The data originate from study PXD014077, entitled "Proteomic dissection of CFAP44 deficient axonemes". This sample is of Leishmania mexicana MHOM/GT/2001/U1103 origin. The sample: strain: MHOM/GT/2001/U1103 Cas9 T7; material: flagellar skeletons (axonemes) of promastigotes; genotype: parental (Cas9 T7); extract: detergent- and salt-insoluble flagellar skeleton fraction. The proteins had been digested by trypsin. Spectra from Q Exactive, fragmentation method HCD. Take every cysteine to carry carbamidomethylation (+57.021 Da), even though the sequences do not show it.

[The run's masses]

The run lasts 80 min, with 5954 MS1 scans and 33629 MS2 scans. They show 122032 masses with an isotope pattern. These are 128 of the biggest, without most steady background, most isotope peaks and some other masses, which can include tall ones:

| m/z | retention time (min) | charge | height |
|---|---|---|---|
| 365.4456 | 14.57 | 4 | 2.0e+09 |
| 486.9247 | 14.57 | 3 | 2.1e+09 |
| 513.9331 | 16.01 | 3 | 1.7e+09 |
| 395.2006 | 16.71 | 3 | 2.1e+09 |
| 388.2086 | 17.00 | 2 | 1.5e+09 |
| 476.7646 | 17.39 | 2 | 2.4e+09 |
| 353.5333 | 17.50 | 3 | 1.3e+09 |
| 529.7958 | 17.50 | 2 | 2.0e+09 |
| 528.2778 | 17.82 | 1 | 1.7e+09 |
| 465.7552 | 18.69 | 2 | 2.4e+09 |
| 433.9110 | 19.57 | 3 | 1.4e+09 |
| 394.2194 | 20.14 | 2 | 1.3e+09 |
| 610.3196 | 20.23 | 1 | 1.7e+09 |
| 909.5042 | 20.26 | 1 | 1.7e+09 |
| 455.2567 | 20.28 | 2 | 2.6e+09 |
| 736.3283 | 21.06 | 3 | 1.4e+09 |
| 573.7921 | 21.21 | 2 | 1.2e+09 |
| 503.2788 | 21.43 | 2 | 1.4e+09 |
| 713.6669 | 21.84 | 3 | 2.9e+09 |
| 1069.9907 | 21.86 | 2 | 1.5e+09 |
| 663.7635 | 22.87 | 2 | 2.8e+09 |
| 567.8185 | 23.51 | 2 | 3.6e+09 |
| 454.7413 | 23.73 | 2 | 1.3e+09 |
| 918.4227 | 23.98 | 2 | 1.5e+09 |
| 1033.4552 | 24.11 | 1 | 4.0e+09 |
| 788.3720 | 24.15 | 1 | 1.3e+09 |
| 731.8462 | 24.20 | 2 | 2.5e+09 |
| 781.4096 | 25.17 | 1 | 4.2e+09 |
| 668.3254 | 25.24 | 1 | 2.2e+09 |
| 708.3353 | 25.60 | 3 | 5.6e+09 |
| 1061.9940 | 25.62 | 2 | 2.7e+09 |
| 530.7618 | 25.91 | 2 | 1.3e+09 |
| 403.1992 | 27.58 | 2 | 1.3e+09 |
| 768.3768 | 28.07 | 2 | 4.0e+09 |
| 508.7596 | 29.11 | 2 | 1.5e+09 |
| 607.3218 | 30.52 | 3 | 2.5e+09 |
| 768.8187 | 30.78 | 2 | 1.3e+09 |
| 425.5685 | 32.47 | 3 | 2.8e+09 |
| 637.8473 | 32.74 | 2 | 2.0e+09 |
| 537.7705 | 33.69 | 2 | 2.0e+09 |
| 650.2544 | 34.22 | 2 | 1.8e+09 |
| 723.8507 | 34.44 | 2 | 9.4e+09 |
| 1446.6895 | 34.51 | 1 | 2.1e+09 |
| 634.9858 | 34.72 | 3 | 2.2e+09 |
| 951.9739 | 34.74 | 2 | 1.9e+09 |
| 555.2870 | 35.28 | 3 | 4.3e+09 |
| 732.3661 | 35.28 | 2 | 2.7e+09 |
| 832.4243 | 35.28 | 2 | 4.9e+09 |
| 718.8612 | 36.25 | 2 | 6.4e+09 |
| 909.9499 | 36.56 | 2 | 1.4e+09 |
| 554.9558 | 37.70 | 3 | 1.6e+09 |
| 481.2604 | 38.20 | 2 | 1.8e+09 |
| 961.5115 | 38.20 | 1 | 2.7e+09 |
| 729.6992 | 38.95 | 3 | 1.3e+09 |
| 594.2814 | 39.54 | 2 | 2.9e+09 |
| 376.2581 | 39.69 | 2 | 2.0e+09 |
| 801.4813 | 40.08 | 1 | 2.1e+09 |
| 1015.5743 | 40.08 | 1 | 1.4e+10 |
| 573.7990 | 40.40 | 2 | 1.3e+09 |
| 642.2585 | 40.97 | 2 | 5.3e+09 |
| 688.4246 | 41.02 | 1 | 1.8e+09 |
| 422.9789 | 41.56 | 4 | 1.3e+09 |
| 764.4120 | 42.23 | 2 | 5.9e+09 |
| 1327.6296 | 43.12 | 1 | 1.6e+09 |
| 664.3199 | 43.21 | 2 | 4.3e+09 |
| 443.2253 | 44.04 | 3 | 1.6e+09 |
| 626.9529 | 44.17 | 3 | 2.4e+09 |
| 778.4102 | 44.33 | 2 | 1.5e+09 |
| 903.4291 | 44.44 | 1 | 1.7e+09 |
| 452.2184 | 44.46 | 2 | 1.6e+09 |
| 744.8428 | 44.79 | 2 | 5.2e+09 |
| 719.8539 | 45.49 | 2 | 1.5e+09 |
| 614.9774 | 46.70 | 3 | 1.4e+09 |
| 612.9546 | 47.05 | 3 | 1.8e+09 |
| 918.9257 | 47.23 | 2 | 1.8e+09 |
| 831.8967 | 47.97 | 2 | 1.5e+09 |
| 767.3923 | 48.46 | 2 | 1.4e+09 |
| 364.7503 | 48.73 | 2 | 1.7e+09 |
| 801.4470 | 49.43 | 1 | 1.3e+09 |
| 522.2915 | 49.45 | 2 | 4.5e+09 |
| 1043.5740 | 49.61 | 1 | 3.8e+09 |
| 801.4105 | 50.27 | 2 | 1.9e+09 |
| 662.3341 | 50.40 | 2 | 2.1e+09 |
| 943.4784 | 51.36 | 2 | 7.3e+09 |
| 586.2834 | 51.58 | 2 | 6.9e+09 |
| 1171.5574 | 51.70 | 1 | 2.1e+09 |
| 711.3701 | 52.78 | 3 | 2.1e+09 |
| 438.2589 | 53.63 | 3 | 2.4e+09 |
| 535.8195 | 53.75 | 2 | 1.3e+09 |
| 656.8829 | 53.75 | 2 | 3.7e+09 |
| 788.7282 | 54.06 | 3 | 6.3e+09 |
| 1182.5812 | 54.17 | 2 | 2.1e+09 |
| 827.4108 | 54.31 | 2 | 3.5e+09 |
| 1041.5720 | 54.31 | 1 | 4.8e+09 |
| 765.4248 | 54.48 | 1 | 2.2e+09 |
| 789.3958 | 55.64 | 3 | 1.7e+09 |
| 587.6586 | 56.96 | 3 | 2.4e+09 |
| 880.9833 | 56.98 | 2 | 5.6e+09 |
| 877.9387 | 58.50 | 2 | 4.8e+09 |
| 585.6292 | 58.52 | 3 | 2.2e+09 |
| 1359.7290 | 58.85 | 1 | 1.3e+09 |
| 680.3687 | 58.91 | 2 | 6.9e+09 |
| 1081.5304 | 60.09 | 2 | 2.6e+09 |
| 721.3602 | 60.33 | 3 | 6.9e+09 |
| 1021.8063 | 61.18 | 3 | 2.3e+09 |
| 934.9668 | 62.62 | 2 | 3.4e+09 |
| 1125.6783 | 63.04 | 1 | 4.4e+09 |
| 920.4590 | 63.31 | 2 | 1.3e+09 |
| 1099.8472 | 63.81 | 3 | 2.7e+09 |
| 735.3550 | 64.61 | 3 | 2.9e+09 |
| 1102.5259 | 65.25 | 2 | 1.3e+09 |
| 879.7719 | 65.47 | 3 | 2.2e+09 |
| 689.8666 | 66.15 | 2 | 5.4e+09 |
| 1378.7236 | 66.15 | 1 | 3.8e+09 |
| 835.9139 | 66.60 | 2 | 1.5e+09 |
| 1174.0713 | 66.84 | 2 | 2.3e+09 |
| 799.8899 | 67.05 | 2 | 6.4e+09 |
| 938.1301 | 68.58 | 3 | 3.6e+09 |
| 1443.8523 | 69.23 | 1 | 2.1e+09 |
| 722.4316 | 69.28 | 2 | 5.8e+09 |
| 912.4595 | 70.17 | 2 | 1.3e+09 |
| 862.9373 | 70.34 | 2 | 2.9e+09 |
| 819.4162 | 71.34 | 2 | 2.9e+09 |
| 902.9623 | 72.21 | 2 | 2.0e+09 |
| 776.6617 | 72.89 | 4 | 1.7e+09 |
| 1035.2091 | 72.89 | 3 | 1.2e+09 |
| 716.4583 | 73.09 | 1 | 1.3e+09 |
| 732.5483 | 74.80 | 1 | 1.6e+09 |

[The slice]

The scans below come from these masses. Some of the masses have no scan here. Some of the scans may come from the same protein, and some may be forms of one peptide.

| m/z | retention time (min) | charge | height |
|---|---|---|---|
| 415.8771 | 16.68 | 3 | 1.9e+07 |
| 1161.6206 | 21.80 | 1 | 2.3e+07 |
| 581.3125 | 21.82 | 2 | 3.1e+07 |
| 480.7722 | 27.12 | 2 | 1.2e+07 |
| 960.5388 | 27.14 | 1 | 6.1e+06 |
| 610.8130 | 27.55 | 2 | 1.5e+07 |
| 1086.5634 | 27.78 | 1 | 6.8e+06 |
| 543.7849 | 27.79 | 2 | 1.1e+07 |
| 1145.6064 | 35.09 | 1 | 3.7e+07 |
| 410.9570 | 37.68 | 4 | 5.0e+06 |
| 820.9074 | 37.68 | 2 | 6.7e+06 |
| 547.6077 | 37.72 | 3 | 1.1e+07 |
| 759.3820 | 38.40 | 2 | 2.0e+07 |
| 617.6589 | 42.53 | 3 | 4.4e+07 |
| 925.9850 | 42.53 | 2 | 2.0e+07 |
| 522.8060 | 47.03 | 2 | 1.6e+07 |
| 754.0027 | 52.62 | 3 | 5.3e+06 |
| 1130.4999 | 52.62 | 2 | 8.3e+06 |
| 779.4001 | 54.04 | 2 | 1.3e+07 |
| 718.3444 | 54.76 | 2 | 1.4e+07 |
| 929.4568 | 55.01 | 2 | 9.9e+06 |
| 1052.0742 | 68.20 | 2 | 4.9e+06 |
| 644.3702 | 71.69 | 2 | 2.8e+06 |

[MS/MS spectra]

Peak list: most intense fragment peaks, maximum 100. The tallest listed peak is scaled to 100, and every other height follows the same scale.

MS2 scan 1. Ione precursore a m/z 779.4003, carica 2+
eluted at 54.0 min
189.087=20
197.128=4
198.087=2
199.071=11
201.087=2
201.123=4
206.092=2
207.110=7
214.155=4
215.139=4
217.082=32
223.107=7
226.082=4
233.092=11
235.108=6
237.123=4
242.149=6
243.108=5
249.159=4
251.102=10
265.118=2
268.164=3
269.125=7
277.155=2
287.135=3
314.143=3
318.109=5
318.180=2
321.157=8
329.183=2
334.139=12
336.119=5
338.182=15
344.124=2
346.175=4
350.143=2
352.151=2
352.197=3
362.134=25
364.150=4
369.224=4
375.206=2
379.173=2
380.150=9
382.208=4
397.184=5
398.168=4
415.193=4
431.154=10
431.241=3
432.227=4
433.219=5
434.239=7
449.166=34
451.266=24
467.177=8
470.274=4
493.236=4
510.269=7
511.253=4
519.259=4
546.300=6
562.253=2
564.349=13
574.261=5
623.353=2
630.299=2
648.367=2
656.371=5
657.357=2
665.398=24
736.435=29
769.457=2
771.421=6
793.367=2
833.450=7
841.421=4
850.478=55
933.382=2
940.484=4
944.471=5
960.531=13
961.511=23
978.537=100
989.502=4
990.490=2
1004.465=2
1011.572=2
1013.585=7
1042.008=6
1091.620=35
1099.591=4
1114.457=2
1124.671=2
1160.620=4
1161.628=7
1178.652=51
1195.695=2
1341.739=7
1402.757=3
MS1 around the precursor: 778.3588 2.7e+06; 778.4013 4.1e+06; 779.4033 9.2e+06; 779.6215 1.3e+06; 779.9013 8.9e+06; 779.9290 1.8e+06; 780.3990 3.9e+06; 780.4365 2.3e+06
Peptide call: DTYSIQNATILYR
Estimated probability: 0.99
Other candidates: nothing close
Fragment annotation: 189.087 = a_2 | 197.128 = internal TI-18 | 199.071 = b_2-18 | 201.123 = internal SI | 214.155 = internal IQ-28 | 215.139 = internal TI | 217.082 = b_2 | 223.107 = internal YS-28 | 233.092 = internal YS-18 | 237.123 = internal TY-28 | 242.149 = internal IQ | 243.108 = internal QN | 249.159 = internal LY-28 | 251.102 = internal YS | 265.118 = internal TY | 269.125 = internal NAT-18 | 277.155 = internal LY | 287.135 = internal NAT | 321.157 = y_2-17 | 329.183 = internal SIQ | 338.182 = y_2 | 352.151 = a_3 | 362.134 = b_3-18 | 415.193 = internal QNAT | 434.239 = y_3-17 | 449.166 = b_4-18 | 451.266 = y_3 | 467.177 = b_4 | 562.253 = b_5-18 | 564.349 = y_4 | 648.367 = y_5-17 | 665.398 = y_5 | 736.435 = y_6 | 833.450 = y_7-17 | 850.478 = y_7 | 960.531 = y_8-18 | 961.511 = y_8-17 | 978.537 = y_8 | 1091.620 = y_9 | 1161.628 = y_10-17 | 1178.652 = y_10

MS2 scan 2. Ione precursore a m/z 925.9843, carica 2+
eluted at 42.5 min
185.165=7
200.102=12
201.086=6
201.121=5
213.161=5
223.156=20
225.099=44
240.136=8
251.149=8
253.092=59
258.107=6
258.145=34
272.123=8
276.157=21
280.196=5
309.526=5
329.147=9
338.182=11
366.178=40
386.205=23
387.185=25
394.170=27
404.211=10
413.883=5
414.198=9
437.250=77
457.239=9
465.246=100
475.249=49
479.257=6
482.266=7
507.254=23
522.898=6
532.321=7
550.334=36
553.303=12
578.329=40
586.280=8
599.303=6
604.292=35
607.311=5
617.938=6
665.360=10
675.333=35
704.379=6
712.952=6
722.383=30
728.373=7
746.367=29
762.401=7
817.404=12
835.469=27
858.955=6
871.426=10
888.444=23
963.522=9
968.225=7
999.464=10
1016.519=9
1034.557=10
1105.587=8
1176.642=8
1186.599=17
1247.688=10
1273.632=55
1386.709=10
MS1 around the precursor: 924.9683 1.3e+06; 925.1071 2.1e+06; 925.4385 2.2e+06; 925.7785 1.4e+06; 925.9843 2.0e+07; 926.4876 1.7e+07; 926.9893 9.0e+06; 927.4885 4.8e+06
Peptide call: VLDHISGLQAAAAEAQEK
Estimated probability: 0.99
Other candidates: nothing close
Fragment annotation: 185.165 = a_2 | 200.102 = internal QA | 201.086 = internal AE | 201.121 = internal IS | 213.161 = b_2 | 223.156 = internal HI-28 | 225.099 = internal DH-28 | 251.149 = internal HI | 253.092 = internal DH | 258.107 = internal QE | 258.145 = y_2-18 | 272.123 = internal AAE | 276.157 = y_2 | 329.147 = internal EAQ | 338.182 = internal HIS | 366.178 = internal LDH | 386.205 = y_3-18 | 387.185 = y_3-17 | 404.211 = y_3 | 437.250 = a_4 | 457.239 = y_4-18 | 465.246 = b_4 | 475.249 = y_4 | 479.257 = internal LDHI | 482.266 = b_9(2+) | 550.334 = a_5 | 553.303 = b_11(2+) | 578.329 = b_5 | 586.280 = y_5-18 | 604.292 = y_5 | 665.360 = b_6 | 675.333 = y_6 | 704.379 = b_7-18 | 722.383 = b_7 | 746.367 = y_7 | 762.401 = y_15(2+) | 817.404 = y_8 | 835.469 = b_8 | 871.426 = y_9-17 | 888.444 = y_9 | 963.522 = b_9 | 999.464 = y_10-17 | 1016.519 = y_10 | 1034.557 = b_10 | 1105.587 = b_11 | 1176.642 = b_12 | 1186.599 = y_12 | 1247.688 = b_13 | 1273.632 = y_13 | 1386.709 = y_14

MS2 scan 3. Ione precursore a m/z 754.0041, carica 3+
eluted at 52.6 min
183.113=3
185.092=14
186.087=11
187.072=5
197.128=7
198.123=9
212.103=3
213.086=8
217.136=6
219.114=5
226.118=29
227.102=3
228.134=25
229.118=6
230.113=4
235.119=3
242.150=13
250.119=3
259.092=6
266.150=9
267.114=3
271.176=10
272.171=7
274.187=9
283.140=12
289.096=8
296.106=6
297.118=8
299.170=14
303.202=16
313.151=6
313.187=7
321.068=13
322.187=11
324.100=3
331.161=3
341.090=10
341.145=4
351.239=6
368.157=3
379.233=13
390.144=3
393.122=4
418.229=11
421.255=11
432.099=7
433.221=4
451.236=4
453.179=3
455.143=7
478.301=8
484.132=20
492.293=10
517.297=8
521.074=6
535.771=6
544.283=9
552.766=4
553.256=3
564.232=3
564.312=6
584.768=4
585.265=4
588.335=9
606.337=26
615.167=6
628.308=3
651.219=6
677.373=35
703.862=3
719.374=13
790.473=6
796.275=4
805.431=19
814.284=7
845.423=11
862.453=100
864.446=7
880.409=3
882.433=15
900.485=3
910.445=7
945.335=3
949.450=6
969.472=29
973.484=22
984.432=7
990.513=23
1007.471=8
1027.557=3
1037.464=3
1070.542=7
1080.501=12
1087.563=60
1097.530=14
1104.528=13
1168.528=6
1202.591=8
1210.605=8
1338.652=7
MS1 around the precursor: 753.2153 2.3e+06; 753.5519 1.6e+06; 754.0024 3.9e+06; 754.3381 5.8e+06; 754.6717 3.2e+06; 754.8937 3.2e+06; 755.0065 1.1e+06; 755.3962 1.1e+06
Peptide call: TTQCCYMIDPQGQANAFVR
Estimated probability: 0.98
Other candidates: nothing close
Fragment annotation: 185.092 = b_2-18 | 274.187 = y_2 | 283.140 = internal PQG | 313.151 = b_3-18 | 331.161 = b_3 | 341.145 = internal DPQ | 390.144 = internal TQC | 421.255 = y_3 | 455.143 = internal CYM | 484.132 = internal CCY | 492.293 = y_4 | 535.771 = y_10-17(2+) | 544.283 = y_10(2+) | 606.337 = y_5 | 651.219 = b_5 | 677.373 = y_6 | 796.275 = b_6-18 | 805.431 = y_7 | 814.284 = b_6 | 845.423 = y_8-17 | 862.453 = y_8 | 973.484 = y_9-17 | 990.513 = y_9 | 1070.542 = y_10-17 | 1087.563 = y_10 | 1202.591 = y_11

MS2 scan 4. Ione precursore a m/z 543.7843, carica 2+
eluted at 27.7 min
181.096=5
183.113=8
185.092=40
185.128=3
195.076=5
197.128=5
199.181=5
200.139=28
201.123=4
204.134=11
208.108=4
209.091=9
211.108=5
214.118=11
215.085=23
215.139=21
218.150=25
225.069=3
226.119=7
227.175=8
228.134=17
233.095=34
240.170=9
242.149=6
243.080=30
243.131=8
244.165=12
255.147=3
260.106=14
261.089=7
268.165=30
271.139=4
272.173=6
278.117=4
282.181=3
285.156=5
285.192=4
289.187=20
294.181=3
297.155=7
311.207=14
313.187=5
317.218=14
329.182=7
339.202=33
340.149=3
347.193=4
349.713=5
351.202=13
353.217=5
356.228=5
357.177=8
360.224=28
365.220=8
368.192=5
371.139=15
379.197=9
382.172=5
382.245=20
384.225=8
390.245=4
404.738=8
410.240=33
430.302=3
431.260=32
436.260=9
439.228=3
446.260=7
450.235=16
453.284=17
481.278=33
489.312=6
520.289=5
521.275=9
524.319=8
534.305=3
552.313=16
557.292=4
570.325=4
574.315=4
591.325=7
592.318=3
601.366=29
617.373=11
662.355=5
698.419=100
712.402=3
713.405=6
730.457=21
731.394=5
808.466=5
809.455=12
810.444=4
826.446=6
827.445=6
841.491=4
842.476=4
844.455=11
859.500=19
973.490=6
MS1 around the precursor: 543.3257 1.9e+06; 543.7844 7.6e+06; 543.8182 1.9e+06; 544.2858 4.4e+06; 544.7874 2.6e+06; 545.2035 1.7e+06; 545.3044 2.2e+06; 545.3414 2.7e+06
Peptide call: EMQPGLAAAAK
Estimated probability: 0.99
Other candidates: nothing close
Fragment annotation: 200.139 = y_2-18 | 201.123 = y_2-17 | 214.118 = internal AAA | 218.150 = y_2 | 233.095 = a_2 | 242.149 = internal GLA | 243.080 = b_2-18 | 261.089 = b_2 | 268.165 = internal PGL | 285.156 = internal AAAA | 289.187 = y_3 | 313.187 = internal GLAA | 339.202 = internal PGLA | 349.713 = y_8(2+) | 360.224 = y_4 | 371.139 = b_3-18 | 410.240 = internal PGLAA | 431.260 = y_5 | 481.278 = internal PGLAAA | 601.366 = y_7 | 698.419 = y_8 | 809.455 = y_9-17
Probably co-isolated: NLELQVSRK [z=2] - 228.134 = b_2 | 357.177 = b_3 | 390.245 = y_3 | 489.312 = y_4 | 617.373 = y_5 | 730.457 = y_6 | 859.500 = y_7

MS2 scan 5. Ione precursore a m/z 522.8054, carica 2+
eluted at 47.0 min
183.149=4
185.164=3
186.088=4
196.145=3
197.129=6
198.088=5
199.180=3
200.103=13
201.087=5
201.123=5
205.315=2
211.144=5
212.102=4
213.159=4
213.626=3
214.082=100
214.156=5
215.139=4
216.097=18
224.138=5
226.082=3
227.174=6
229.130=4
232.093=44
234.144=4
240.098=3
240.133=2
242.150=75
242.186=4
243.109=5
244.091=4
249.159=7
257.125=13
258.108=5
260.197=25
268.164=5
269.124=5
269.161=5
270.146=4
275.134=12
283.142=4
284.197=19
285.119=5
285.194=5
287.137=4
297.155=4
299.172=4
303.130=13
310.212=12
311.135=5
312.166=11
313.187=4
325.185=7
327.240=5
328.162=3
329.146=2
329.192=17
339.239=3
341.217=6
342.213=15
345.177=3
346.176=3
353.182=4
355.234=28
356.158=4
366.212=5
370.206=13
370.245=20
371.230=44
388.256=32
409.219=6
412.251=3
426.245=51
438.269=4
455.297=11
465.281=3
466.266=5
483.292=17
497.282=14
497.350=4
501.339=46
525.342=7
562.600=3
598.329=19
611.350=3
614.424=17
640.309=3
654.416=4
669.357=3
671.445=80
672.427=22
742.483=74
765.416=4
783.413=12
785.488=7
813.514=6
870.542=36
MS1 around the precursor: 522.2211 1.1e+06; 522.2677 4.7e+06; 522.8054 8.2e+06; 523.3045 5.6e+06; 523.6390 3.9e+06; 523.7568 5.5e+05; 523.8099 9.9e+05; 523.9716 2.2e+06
Peptide call: SSGAAGLLQLK
Estimated probability: 0.99
Other candidates: nothing close
Fragment annotation: 198.088 = internal SGA-18 | 199.180 = internal LL-28 | 200.103 = internal GAA | 214.082 = b_3-18 | 214.156 = internal LQ-28 | 216.097 = internal SGA | 227.174 = internal LL | 232.093 = b_3 | 242.150 = internal LQ | 242.186 = y_2-18 | 257.125 = internal GAAG | 260.197 = y_2 | 275.134 = a_4 | 284.197 = internal GLL | 285.119 = b_4-18 | 287.137 = internal SGAA | 303.130 = b_4 | 313.187 = internal AAGL | 355.234 = internal LLQ | 356.158 = b_5-18 | 370.245 = y_3-18 | 371.230 = y_3-17 | 388.256 = y_3 | 501.339 = y_4 | 614.424 = y_5 | 654.416 = y_6-17 | 671.445 = y_6 | 742.483 = y_7 | 813.514 = y_8 | 870.542 = y_9

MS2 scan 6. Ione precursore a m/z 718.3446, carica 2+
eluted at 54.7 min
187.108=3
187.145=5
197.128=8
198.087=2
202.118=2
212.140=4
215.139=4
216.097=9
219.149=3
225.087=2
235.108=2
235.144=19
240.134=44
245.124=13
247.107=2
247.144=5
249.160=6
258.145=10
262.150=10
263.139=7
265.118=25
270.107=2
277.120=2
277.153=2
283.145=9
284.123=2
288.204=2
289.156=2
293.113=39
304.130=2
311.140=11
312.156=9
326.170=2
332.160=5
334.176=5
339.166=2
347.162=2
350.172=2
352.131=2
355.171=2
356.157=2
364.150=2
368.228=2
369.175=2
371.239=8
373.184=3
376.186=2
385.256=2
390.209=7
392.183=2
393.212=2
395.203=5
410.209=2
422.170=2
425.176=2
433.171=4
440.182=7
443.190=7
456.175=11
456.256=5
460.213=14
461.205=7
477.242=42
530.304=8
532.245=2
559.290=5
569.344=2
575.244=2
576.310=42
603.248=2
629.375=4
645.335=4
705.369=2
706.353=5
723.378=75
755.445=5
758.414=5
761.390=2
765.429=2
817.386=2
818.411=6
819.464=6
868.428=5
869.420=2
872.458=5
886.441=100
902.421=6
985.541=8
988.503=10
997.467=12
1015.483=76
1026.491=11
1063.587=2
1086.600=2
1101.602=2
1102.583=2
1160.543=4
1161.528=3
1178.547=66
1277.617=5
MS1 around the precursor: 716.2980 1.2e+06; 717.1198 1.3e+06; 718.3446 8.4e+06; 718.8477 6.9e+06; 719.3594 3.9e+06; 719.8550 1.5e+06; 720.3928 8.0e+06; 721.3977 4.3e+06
Peptide call: ASVYEYFVSQSR
Estimated probability: 0.99
Other candidates: nothing close
Fragment annotation: 187.108 = internal SV | 198.087 = internal SQ-18 | 216.097 = internal SQ | 219.149 = internal FV-28 | 235.144 = internal VY-28 | 240.134 = b_3-18 | 245.124 = y_2-17 | 247.144 = internal FV | 258.145 = b_3 | 262.150 = y_2 | 263.139 = internal VY | 265.118 = internal YE-28 | 283.145 = internal YF-28 | 293.113 = internal YE | 311.140 = internal YF | 332.160 = internal SVY-18 | 334.176 = internal FVS | 350.172 = internal SVY | 373.184 = y_3-17 | 390.209 = y_3 | 392.183 = internal VYE | 410.209 = internal YFV | 422.170 = internal EYF-18 | 440.182 = internal EYF | 456.175 = internal YEY | 460.213 = y_4-17 | 477.242 = y_4 | 532.245 = b_5-18 | 576.310 = y_5 | 603.248 = internal YEYF | 705.369 = y_6-18 | 706.353 = y_6-17 | 723.378 = y_6 | 868.428 = y_7-18 | 869.420 = y_7-17 | 886.441 = y_7 | 997.467 = y_8-18 | 1015.483 = y_8 | 1160.543 = y_9-18 | 1161.528 = y_9-17 | 1178.547 = y_9 | 1277.617 = y_10

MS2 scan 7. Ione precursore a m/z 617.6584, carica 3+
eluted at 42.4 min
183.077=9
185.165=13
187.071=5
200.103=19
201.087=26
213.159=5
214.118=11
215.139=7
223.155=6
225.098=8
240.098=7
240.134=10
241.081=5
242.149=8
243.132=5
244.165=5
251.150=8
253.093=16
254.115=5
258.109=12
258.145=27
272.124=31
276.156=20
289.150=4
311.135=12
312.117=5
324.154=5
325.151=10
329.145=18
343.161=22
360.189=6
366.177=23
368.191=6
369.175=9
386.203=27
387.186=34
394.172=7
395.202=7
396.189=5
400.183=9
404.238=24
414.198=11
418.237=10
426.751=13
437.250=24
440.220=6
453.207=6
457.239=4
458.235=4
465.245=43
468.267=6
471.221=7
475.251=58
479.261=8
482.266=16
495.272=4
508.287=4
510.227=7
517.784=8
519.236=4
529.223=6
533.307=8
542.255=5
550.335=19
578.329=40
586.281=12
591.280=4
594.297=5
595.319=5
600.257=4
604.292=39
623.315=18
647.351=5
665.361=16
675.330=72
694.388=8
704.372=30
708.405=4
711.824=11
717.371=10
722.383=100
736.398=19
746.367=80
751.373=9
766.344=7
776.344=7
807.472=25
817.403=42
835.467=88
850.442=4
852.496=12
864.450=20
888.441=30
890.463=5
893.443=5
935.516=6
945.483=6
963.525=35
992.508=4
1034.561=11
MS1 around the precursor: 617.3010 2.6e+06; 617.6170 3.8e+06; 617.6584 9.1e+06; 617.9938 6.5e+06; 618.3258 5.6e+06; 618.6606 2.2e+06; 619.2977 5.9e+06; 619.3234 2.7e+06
Same neutral mass as scan 2, at another charge and at about the same time. The peaks in common include scan 2's b_10, y_2, y_4, y_5, y_6, y_7, y_8 and y_9.
Peptide call: VLDHISGLQAAAAEAQEK
Estimated probability: 0.99
Other candidates: nothing close
Fragment annotation: 183.077 = internal AE-18 | 185.165 = a_2 | 200.103 = internal QA | 201.087 = internal AE | 213.159 = b_2 | 214.118 = internal AAA | 223.155 = internal HI-28 | 225.098 = internal DH-28 | 240.098 = internal QE-18 | 242.149 = internal LQ | 251.150 = internal HI | 253.093 = internal DH | 254.115 = internal AAE-18 | 258.109 = internal QE | 258.145 = y_2-18 | 272.124 = internal AAE | 276.156 = y_2 | 311.135 = internal EAQ-18 | 329.145 = internal EAQ | 343.161 = internal AAAE | 366.177 = internal LDH | 386.203 = y_3-18 | 387.186 = y_3-17 | 395.202 = internal HISG | 400.183 = internal AEAQ | 418.237 = b_8(2+) | 437.250 = a_4 | 453.207 = internal DHIS | 457.239 = y_4-18 | 465.245 = b_4 | 475.251 = y_4 | 479.261 = internal LDHI | 482.266 = b_9(2+) | 517.784 = b_10(2+) | 550.335 = a_5 | 578.329 = b_5 | 586.281 = y_5-18 | 604.292 = y_5 | 647.351 = b_6-18 | 665.361 = b_6 | 675.330 = y_6 | 694.388 = a_7 | 704.372 = b_7-18 | 722.383 = b_7 | 746.367 = y_7 | 807.472 = a_8 | 817.403 = y_8 | 835.467 = b_8 | 888.441 = y_9 | 963.525 = b_9 | 1034.561 = b_10

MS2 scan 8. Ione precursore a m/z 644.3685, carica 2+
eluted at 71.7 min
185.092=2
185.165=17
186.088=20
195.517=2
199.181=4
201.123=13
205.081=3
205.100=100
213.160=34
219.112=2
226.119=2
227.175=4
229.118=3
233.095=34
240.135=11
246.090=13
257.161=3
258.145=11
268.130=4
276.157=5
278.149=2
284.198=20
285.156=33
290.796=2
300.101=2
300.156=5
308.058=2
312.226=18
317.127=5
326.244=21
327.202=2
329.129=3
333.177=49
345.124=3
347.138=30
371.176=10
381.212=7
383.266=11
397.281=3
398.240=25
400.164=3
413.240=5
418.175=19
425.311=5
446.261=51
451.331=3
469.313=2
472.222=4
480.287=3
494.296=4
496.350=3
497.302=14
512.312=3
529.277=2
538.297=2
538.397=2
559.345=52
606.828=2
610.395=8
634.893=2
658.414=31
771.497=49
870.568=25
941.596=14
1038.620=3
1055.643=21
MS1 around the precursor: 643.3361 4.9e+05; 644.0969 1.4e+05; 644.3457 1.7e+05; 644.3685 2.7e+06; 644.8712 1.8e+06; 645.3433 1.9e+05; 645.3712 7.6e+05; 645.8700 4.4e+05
Peptide call: TMNAVLVLLGEK
Estimated probability: 0.99
Other candidates: nothing close
Fragment annotation: 185.165 = internal VL-28 | 186.088 = internal NA | 199.181 = internal LL-28 | 205.100 = a_2 | 213.160 = internal VL | 227.175 = internal LL | 233.095 = b_2 | 246.090 = internal MN | 258.145 = y_2-18 | 276.157 = y_2 | 284.198 = internal AVL | 285.156 = internal NAV | 300.156 = internal LGE | 312.226 = internal VLV | 317.127 = internal MNA | 326.244 = internal LVL | 329.129 = b_3-18 | 333.177 = y_3 | 347.138 = b_3 | 383.266 = internal AVLV | 398.240 = internal NAVL | 400.164 = b_4-18 | 413.240 = internal LLGE | 418.175 = b_4 | 425.311 = internal VLVL | 446.261 = y_4 | 559.345 = y_5 | 658.414 = y_6 | 771.497 = y_7 | 870.568 = y_8 | 941.596 = y_9 | 1038.620 = y_10-17 | 1055.643 = y_10

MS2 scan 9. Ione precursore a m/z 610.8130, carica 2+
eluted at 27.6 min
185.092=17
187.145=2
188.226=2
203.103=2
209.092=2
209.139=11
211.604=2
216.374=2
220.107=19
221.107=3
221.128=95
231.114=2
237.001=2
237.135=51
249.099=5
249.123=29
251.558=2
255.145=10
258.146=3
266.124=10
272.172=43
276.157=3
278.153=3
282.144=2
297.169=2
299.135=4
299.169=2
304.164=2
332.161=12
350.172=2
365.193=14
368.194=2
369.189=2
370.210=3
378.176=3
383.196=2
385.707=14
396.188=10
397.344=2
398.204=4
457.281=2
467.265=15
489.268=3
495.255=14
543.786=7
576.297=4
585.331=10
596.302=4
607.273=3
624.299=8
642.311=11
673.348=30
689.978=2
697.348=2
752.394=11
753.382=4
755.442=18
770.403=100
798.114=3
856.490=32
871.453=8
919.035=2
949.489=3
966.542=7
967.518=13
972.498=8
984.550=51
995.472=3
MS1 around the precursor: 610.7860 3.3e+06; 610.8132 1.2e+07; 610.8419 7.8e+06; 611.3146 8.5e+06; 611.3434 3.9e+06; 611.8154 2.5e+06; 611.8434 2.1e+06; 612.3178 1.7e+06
Peptide call: TFTTPPSNVEK
Estimated probability: 0.99
Other candidates: nothing close
Fragment annotation: 185.092 = internal PS | 203.103 = internal TT | 221.128 = a_2 | 231.114 = b_2-18 | 249.123 = b_2 | 258.146 = y_2-18 | 276.157 = y_2 | 282.144 = internal PPS | 299.135 = internal PSN | 332.161 = b_3-18 | 350.172 = b_3 | 385.707 = y_7(2+) | 396.188 = internal PPSN | 398.204 = internal PSNV | 489.268 = y_4 | 495.255 = internal PPSNV | 576.297 = y_5 | 624.299 = internal PPSNVE | 673.348 = y_6 | 752.394 = y_7-18 | 753.382 = y_7-17 | 770.403 = y_7 | 871.453 = y_8 | 972.498 = y_9
Probably co-isolated: VHQTGIALEPR [z=2] - 237.135 = b_2 | 272.172 = y_2 | 365.193 = b_3 | 755.442 = y_7 | 856.490 = y_8 | 984.550 = y_9

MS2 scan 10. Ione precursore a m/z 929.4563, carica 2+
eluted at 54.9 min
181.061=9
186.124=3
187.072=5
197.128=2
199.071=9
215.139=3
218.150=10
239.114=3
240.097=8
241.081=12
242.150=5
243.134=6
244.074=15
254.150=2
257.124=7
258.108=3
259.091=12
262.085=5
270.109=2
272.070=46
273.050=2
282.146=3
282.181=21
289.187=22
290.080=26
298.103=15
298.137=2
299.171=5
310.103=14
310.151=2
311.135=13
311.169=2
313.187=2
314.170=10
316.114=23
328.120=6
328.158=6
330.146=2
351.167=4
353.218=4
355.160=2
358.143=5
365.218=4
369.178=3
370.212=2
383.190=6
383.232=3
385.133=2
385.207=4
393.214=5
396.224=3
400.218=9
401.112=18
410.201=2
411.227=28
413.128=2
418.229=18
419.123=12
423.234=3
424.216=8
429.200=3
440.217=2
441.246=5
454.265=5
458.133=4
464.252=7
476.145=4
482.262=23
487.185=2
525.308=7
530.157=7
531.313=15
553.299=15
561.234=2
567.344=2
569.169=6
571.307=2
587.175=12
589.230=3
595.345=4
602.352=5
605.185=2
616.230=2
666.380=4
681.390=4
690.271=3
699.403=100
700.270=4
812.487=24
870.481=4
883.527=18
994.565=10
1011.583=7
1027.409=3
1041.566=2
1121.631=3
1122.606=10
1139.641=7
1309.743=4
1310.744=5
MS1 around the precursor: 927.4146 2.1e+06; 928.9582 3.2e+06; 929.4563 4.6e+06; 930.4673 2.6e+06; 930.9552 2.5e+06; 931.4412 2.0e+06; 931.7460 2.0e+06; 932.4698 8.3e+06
Peptide call: ECEEGLQQALPALEAAK at M+1
Estimated probability: 0.99
Other candidates: nothing close
Fragment annotation: 187.072 = internal EG | 215.139 = internal LE-28 | 218.150 = y_2 | 241.081 = internal EE-18 | 242.150 = internal LQ | 243.134 = internal LE | 257.124 = internal QQ | 259.091 = internal EE | 262.085 = a_2 | 272.070 = b_2-18 | 282.181 = internal ALP | 289.187 = y_3 | 290.080 = b_2 | 298.103 = internal EEG-18 | 299.171 = internal GLQ | 313.187 = internal QAL | 314.170 = internal ALE | 316.114 = internal EEG | 353.218 = internal ALPA | 385.207 = internal ALEA | 400.218 = y_4-18 | 401.112 = b_3-18 | 418.229 = y_4 | 419.123 = b_3 | 429.200 = internal EEGL | 441.246 = internal LQQA | 476.145 = internal CEEG | 482.262 = internal PALEA | 530.157 = b_4-18 | 531.313 = y_5 | 553.299 = internal PALEAA | 587.175 = b_5-18 | 602.352 = y_6 | 605.185 = b_5 | 681.390 = y_7-18 | 699.403 = y_7 | 812.487 = y_8 | 883.527 = y_9 | 994.565 = y_10-17 | 1011.583 = y_10 | 1027.409 = b_9-18 | 1121.631 = y_11-18 | 1122.606 = y_11-17 | 1139.641 = y_11 | 1309.743 = y_13 | 1310.744 = y_13 13C

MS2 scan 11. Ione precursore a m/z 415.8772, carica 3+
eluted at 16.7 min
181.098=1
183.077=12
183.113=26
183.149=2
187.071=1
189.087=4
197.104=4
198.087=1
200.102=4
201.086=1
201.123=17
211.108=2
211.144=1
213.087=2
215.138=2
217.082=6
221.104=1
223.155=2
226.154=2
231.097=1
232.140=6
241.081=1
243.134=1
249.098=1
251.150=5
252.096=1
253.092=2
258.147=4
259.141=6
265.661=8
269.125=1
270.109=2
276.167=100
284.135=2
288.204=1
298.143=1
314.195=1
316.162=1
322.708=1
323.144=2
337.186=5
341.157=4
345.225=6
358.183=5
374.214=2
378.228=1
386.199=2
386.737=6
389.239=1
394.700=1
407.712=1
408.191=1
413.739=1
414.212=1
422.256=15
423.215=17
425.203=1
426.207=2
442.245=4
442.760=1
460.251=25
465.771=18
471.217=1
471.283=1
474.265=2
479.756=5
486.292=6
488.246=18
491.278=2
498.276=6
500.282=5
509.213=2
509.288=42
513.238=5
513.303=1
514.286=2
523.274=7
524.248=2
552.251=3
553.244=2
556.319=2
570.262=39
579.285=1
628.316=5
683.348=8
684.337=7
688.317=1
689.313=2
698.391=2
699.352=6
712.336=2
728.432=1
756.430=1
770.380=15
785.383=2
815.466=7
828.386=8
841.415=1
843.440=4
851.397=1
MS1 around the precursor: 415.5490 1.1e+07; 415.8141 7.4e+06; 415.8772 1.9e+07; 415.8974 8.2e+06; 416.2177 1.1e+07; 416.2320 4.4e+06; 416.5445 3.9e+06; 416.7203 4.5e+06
Peptide call: EASLGSGRPDTR
Estimated probability: 0.90
Other candidates: nothing close
Fragment annotation: 183.077 = b_2-18 | 201.086 = b_2 | 258.147 = internal SLG | 259.141 = y_2-17 | 270.109 = b_3-18 | 276.167 = y_2 | 358.183 = internal GSGR | 394.700 = y_7(2+) | 414.212 = y_8-18(2+) | 423.215 = y_8(2+) | 426.207 = internal GRPD | 471.217 = y_4-17 | 479.756 = y_9(2+) | 488.246 = y_4 | 523.274 = y_10(2+) | 684.337 = y_6-17 | 828.386 = y_8-17

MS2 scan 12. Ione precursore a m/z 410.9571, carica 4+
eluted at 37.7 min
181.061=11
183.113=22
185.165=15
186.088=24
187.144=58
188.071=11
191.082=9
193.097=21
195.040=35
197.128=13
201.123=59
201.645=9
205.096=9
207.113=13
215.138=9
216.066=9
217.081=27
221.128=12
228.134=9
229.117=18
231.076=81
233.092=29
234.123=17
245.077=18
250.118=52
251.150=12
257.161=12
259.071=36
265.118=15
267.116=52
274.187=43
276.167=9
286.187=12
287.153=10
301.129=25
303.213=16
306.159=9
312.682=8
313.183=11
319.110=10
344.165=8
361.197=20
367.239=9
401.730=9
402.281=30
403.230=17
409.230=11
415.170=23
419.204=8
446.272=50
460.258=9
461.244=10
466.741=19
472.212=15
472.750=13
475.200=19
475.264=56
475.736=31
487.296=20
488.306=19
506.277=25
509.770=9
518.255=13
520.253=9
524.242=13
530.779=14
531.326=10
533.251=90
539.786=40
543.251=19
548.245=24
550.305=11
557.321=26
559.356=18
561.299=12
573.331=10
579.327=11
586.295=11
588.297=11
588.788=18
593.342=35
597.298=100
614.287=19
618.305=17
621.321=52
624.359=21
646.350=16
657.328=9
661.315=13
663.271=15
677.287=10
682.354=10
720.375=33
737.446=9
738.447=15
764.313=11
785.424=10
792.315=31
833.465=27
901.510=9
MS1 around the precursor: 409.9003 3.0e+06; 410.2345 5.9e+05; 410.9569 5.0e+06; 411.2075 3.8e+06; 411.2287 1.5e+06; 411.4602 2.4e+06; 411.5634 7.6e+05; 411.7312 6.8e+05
Peptide call: NYGIDEFRDEVRK
Estimated probability: 0.99
Other candidates: nothing close
Fragment annotation: 201.645 = y_3(2+) | 250.118 = a_2 | 257.161 = y_4-18(2+) | 286.187 = y_2-17 | 303.213 = y_2 | 401.730 = y_6(2+) | 402.281 = y_3 | 419.204 = internal FRD | 475.264 = y_7(2+) | 530.779 = y_8-18(2+) | 531.326 = y_4 | 539.786 = y_8(2+) | 548.245 = internal DEFR | 588.297 = y_9-18(2+) | 588.788 = y_9-17(2+) | 597.298 = y_9(2+) | 646.350 = y_5 | 682.354 = y_11(2+) | 785.424 = y_6-17

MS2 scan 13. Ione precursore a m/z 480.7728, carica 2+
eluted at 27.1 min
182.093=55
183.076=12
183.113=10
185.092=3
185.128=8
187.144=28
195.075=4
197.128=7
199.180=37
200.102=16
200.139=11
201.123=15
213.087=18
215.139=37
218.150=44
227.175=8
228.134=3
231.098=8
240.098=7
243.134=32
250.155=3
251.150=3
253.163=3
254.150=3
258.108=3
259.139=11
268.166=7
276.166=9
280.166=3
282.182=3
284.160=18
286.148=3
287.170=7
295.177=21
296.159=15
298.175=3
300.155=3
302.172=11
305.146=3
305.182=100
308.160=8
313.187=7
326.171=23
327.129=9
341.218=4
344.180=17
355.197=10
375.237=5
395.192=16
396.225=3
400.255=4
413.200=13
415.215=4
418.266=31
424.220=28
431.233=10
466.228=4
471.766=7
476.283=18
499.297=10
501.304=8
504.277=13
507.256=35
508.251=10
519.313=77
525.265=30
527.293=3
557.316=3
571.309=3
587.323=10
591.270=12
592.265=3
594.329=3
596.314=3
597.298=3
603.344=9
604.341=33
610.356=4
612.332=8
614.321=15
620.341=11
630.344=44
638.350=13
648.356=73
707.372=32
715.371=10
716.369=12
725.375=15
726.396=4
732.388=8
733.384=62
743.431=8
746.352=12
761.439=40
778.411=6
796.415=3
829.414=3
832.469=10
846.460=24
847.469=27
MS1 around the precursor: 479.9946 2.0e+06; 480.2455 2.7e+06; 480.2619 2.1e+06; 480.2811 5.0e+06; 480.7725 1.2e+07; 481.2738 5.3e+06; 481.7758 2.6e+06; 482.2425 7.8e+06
Peptide call: QALETLSAK
Estimated probability: 0.99
Other candidates: nothing close
Fragment annotation: 182.093 = b_2-18 | 183.076 = b_2-17 | 185.128 = internal AL | 187.144 = internal TL-28 | 197.128 = internal TL-18 | 200.102 = b_2 | 200.139 = y_2-18 | 201.123 = y_2-17 | 213.087 = internal ET-18 | 215.139 = internal TL | 218.150 = y_2 | 231.098 = internal ET | 243.134 = internal LE | 284.160 = internal TLS-18 | 287.170 = y_3-18 | 295.177 = b_3-18 | 296.159 = b_3-17 | 302.172 = internal TLS | 305.182 = y_3 | 313.187 = b_3 | 326.171 = internal LET-18 | 344.180 = internal LET | 400.255 = y_4-18 | 415.215 = internal ALET | 418.266 = y_4 | 424.220 = b_4-18 | 471.766 = precursor-18(2+) | 501.304 = y_5-18 | 519.313 = y_5 | 525.265 = b_5-18 | 630.344 = y_6-18 | 638.350 = b_6-18 | 648.356 = y_6 | 725.375 = b_7-18 | 743.431 = y_7-18 | 761.439 = y_7 | 796.415 = b_8-18 | 832.469 = y_8
Probably co-isolated: LNEVESIR [z=2] - 228.134 = b_2 | 375.237 = y_3 | 504.277 = y_4 | 603.344 = y_5 | 732.388 = y_6

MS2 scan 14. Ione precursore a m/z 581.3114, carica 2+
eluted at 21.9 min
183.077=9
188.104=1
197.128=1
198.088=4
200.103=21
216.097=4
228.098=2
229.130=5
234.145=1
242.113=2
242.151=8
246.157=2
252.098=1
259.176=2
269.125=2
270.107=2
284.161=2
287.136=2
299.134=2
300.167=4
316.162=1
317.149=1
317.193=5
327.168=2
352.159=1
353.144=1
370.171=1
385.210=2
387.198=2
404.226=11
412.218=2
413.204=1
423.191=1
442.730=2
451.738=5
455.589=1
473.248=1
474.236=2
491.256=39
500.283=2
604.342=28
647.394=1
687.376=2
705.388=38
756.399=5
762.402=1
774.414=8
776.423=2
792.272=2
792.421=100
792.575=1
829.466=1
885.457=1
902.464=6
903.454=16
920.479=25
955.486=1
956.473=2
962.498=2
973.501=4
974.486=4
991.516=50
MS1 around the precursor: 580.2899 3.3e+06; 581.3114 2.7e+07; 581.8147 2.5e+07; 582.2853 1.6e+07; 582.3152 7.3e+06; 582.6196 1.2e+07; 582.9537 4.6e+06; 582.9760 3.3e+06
Peptide call: AVAQSTLSSAAR
Estimated probability: 0.90
Other candidates: nothing close
Fragment annotation: 188.104 = internal QS-28 | 198.088 = internal QS-18 | 200.103 = internal AQ | 216.097 = internal QS | 229.130 = y_2-17 | 242.151 = b_3 | 246.157 = y_2 | 269.125 = internal AQS-18 | 287.136 = internal AQS | 300.167 = y_3-17 | 317.193 = y_3 | 387.198 = y_4-17 | 404.226 = y_4 | 451.738 = y_9-18(2+) | 473.248 = y_5-18 | 491.256 = y_5 | 604.342 = y_6 | 687.376 = y_7-18 | 705.388 = y_7 | 774.414 = y_8-18 | 792.421 = y_8 | 902.464 = y_9-18 | 903.454 = y_9-17 | 920.479 = y_9 | 973.501 = y_10-18 | 974.486 = y_10-17 | 991.516 = y_10

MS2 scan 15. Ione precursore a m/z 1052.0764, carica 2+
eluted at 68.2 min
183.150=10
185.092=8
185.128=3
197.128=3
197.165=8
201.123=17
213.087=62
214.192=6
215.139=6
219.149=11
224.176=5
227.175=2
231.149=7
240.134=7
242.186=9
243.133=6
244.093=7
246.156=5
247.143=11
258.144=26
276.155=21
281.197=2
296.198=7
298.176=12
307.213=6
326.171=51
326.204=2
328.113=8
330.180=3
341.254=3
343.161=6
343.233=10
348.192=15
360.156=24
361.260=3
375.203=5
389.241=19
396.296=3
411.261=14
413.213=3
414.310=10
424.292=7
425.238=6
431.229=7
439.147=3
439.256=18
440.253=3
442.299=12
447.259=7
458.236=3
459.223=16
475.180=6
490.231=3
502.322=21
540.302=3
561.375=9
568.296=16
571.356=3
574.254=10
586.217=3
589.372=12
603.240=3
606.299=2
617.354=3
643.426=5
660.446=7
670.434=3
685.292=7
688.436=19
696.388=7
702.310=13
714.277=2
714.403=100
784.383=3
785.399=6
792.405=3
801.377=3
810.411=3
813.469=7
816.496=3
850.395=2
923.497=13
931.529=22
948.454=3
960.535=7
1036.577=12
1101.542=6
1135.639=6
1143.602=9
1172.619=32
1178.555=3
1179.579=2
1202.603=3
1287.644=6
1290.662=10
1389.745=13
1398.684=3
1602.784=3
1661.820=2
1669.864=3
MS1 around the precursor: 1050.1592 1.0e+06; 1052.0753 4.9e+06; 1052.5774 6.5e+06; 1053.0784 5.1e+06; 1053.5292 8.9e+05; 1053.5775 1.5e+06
Peptide call: KLTVFVQDPDFVPDIIEK
Estimated probability: 0.99
Other candidates: nothing close
Fragment annotation: 185.092 = internal DP-28 | 197.128 = internal VP | 201.123 = internal TV | 213.087 = internal DP | 214.192 = a_2 | 215.139 = internal LT | 219.149 = internal VF-28 | 224.176 = b_2-18 | 227.175 = internal II | 242.186 = b_2 | 243.133 = internal IE | 244.093 = internal QD | 247.143 = internal VF | 258.144 = y_2-18 | 276.155 = y_2 | 326.171 = internal PDI | 326.204 = b_3-17 | 328.113 = internal DPD | 330.180 = internal TVF-18 | 343.161 = internal VQD | 343.233 = b_3 | 348.192 = internal TVF | 360.156 = internal PDF | 375.203 = internal FVQ | 389.241 = y_3 | 414.310 = a_4 | 424.292 = b_4-18 | 425.238 = internal VPDI | 439.256 = internal PDII | 442.299 = b_4 | 447.259 = internal TVFV | 459.223 = internal PDFV | 475.180 = internal DPDF | 490.231 = internal FVQD | 502.322 = y_4 | 561.375 = a_5 | 568.296 = internal PDIIE | 571.356 = b_5-18 | 589.372 = b_5 | 617.354 = y_5 | 660.446 = a_6 | 670.434 = b_6-18 | 688.436 = b_6 | 696.388 = y_6-18 | 714.403 = y_6 | 792.405 = b_14-18(2+) | 813.469 = y_7 | 816.496 = b_7 | 931.529 = b_8 | 960.535 = y_8 | 1143.602 = b_10 | 1172.619 = y_10 | 1287.644 = y_11 | 1290.662 = b_11 | 1389.745 = b_12 | 1398.684 = y_12-17

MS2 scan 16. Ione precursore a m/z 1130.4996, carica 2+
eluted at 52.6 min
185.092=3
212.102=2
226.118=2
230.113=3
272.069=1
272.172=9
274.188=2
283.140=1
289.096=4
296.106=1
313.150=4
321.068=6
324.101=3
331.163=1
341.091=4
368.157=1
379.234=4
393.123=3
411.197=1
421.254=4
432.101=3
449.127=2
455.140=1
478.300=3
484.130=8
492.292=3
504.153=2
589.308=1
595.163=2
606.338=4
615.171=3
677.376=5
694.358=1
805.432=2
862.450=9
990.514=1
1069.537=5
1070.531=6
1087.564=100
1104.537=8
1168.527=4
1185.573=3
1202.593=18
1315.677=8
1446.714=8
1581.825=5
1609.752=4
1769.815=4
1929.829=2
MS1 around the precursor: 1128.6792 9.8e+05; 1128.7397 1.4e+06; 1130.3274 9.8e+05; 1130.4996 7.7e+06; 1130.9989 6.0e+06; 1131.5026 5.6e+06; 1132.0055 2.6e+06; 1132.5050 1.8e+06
The same neutral mass as scan 3, at another charge and at about the same time. Shared peaks include that scan's y_4, y_5, y_6, y_7, y_8, y_9, y_10 and y_11.
Peptide call: TTQCCYMIDPQGQANAFVR
Estimated probability: 0.99
Other candidates: nothing close
Fragment annotation: 185.092 = b_2-18 | 212.102 = internal TQ-18 | 226.118 = internal PQ | 230.113 = internal TQ | 274.188 = y_2 | 283.140 = internal PQG | 289.096 = internal QC | 296.106 = internal CY-28 | 313.150 = b_3-18 | 321.068 = internal CC | 324.101 = internal CY | 331.163 = b_3 | 411.197 = internal PQGQ | 421.254 = y_3 | 449.127 = internal QCC | 455.140 = internal CYM | 484.130 = internal CCY | 492.292 = y_4 | 589.308 = y_5-17 | 606.338 = y_5 | 615.171 = internal CCYM | 677.376 = y_6 | 805.432 = y_7 | 862.450 = y_8 | 990.514 = y_9 | 1070.531 = y_10-17 | 1087.564 = y_10 | 1185.573 = y_11-17 | 1202.593 = y_11 | 1315.677 = y_12 | 1446.714 = y_13 | 1769.815 = y_15 | 1929.829 = y_16

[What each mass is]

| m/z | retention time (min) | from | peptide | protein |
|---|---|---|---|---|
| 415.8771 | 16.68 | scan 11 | EASLGSGRPDTR | Dynein heavy chain (E9APV2) |
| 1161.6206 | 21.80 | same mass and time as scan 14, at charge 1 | AVAQSTLSSAAR | Dynein heavy chain (E9APV2) |
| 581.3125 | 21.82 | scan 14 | AVAQSTLSSAAR | Dynein heavy chain (E9APV2) |
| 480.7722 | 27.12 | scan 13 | QALETLSAK | Dynein heavy chain (E9APV2) |
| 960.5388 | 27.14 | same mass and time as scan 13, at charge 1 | QALETLSAK | Dynein heavy chain (E9APV2) |
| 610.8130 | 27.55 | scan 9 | TFTTPPSNVEK | Dynein heavy chain (E9APV2) |
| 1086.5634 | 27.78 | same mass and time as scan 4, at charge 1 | EMQPGLAAAAK | Dynein heavy chain (E9APV2) |
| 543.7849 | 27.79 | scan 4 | EMQPGLAAAAK | Dynein heavy chain (E9APV2) |
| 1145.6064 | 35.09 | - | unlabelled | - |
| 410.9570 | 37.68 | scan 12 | NYGIDEFRDEVRK | Dynein heavy chain (E9APV2) |
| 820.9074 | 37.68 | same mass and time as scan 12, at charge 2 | NYGIDEFRDEVRK | Dynein heavy chain (E9APV2) |
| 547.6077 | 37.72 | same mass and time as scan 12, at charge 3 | NYGIDEFRDEVRK | Dynein heavy chain (E9APV2) |
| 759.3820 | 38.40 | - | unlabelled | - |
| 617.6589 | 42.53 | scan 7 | VLDHISGLQAAAAEAQEK | Dynein heavy chain (E9APV2) |
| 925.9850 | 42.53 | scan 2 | VLDHISGLQAAAAEAQEK | Dynein heavy chain (E9APV2) |
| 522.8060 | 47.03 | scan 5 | SSGAAGLLQLK | Dynein heavy chain (E9APV2) |
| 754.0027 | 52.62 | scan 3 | TTQCCYMIDPQGQANAFVR | Dynein heavy chain (E9APV2) |
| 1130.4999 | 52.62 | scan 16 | TTQCCYMIDPQGQANAFVR | Dynein heavy chain (E9APV2) |
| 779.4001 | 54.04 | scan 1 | DTYSIQNATILYR | Dynein heavy chain (E9APV2) |
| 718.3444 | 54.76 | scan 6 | ASVYEYFVSQSR | Dynein heavy chain (E9APV2) |
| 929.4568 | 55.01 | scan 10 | ECEEGLQQALPALEAAK at M+1 | Dynein heavy chain (E9APV2) |
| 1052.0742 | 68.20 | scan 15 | KLTVFVQDPDFVPDIIEK | Dynein heavy chain (E9APV2) |
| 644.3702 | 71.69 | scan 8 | TMNAVLVLLGEK | Dynein heavy chain (E9APV2) |

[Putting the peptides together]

- Scans 1, 2, 3, 4, 5, 6, 7, 8, 9, 10, 11, 12, 13, 14, 15 and 16: 14 peptides of Dynein heavy chain (LMXM_14_1060, E9APV2). These scans cover residues 2421-2433, 2490-2513, 2558-2569, 2661-2671, 2714-2739, 2746-2768, 2802-2819, 2875-2892, 3004-3035 and 3042-3052 of its 4268 residues.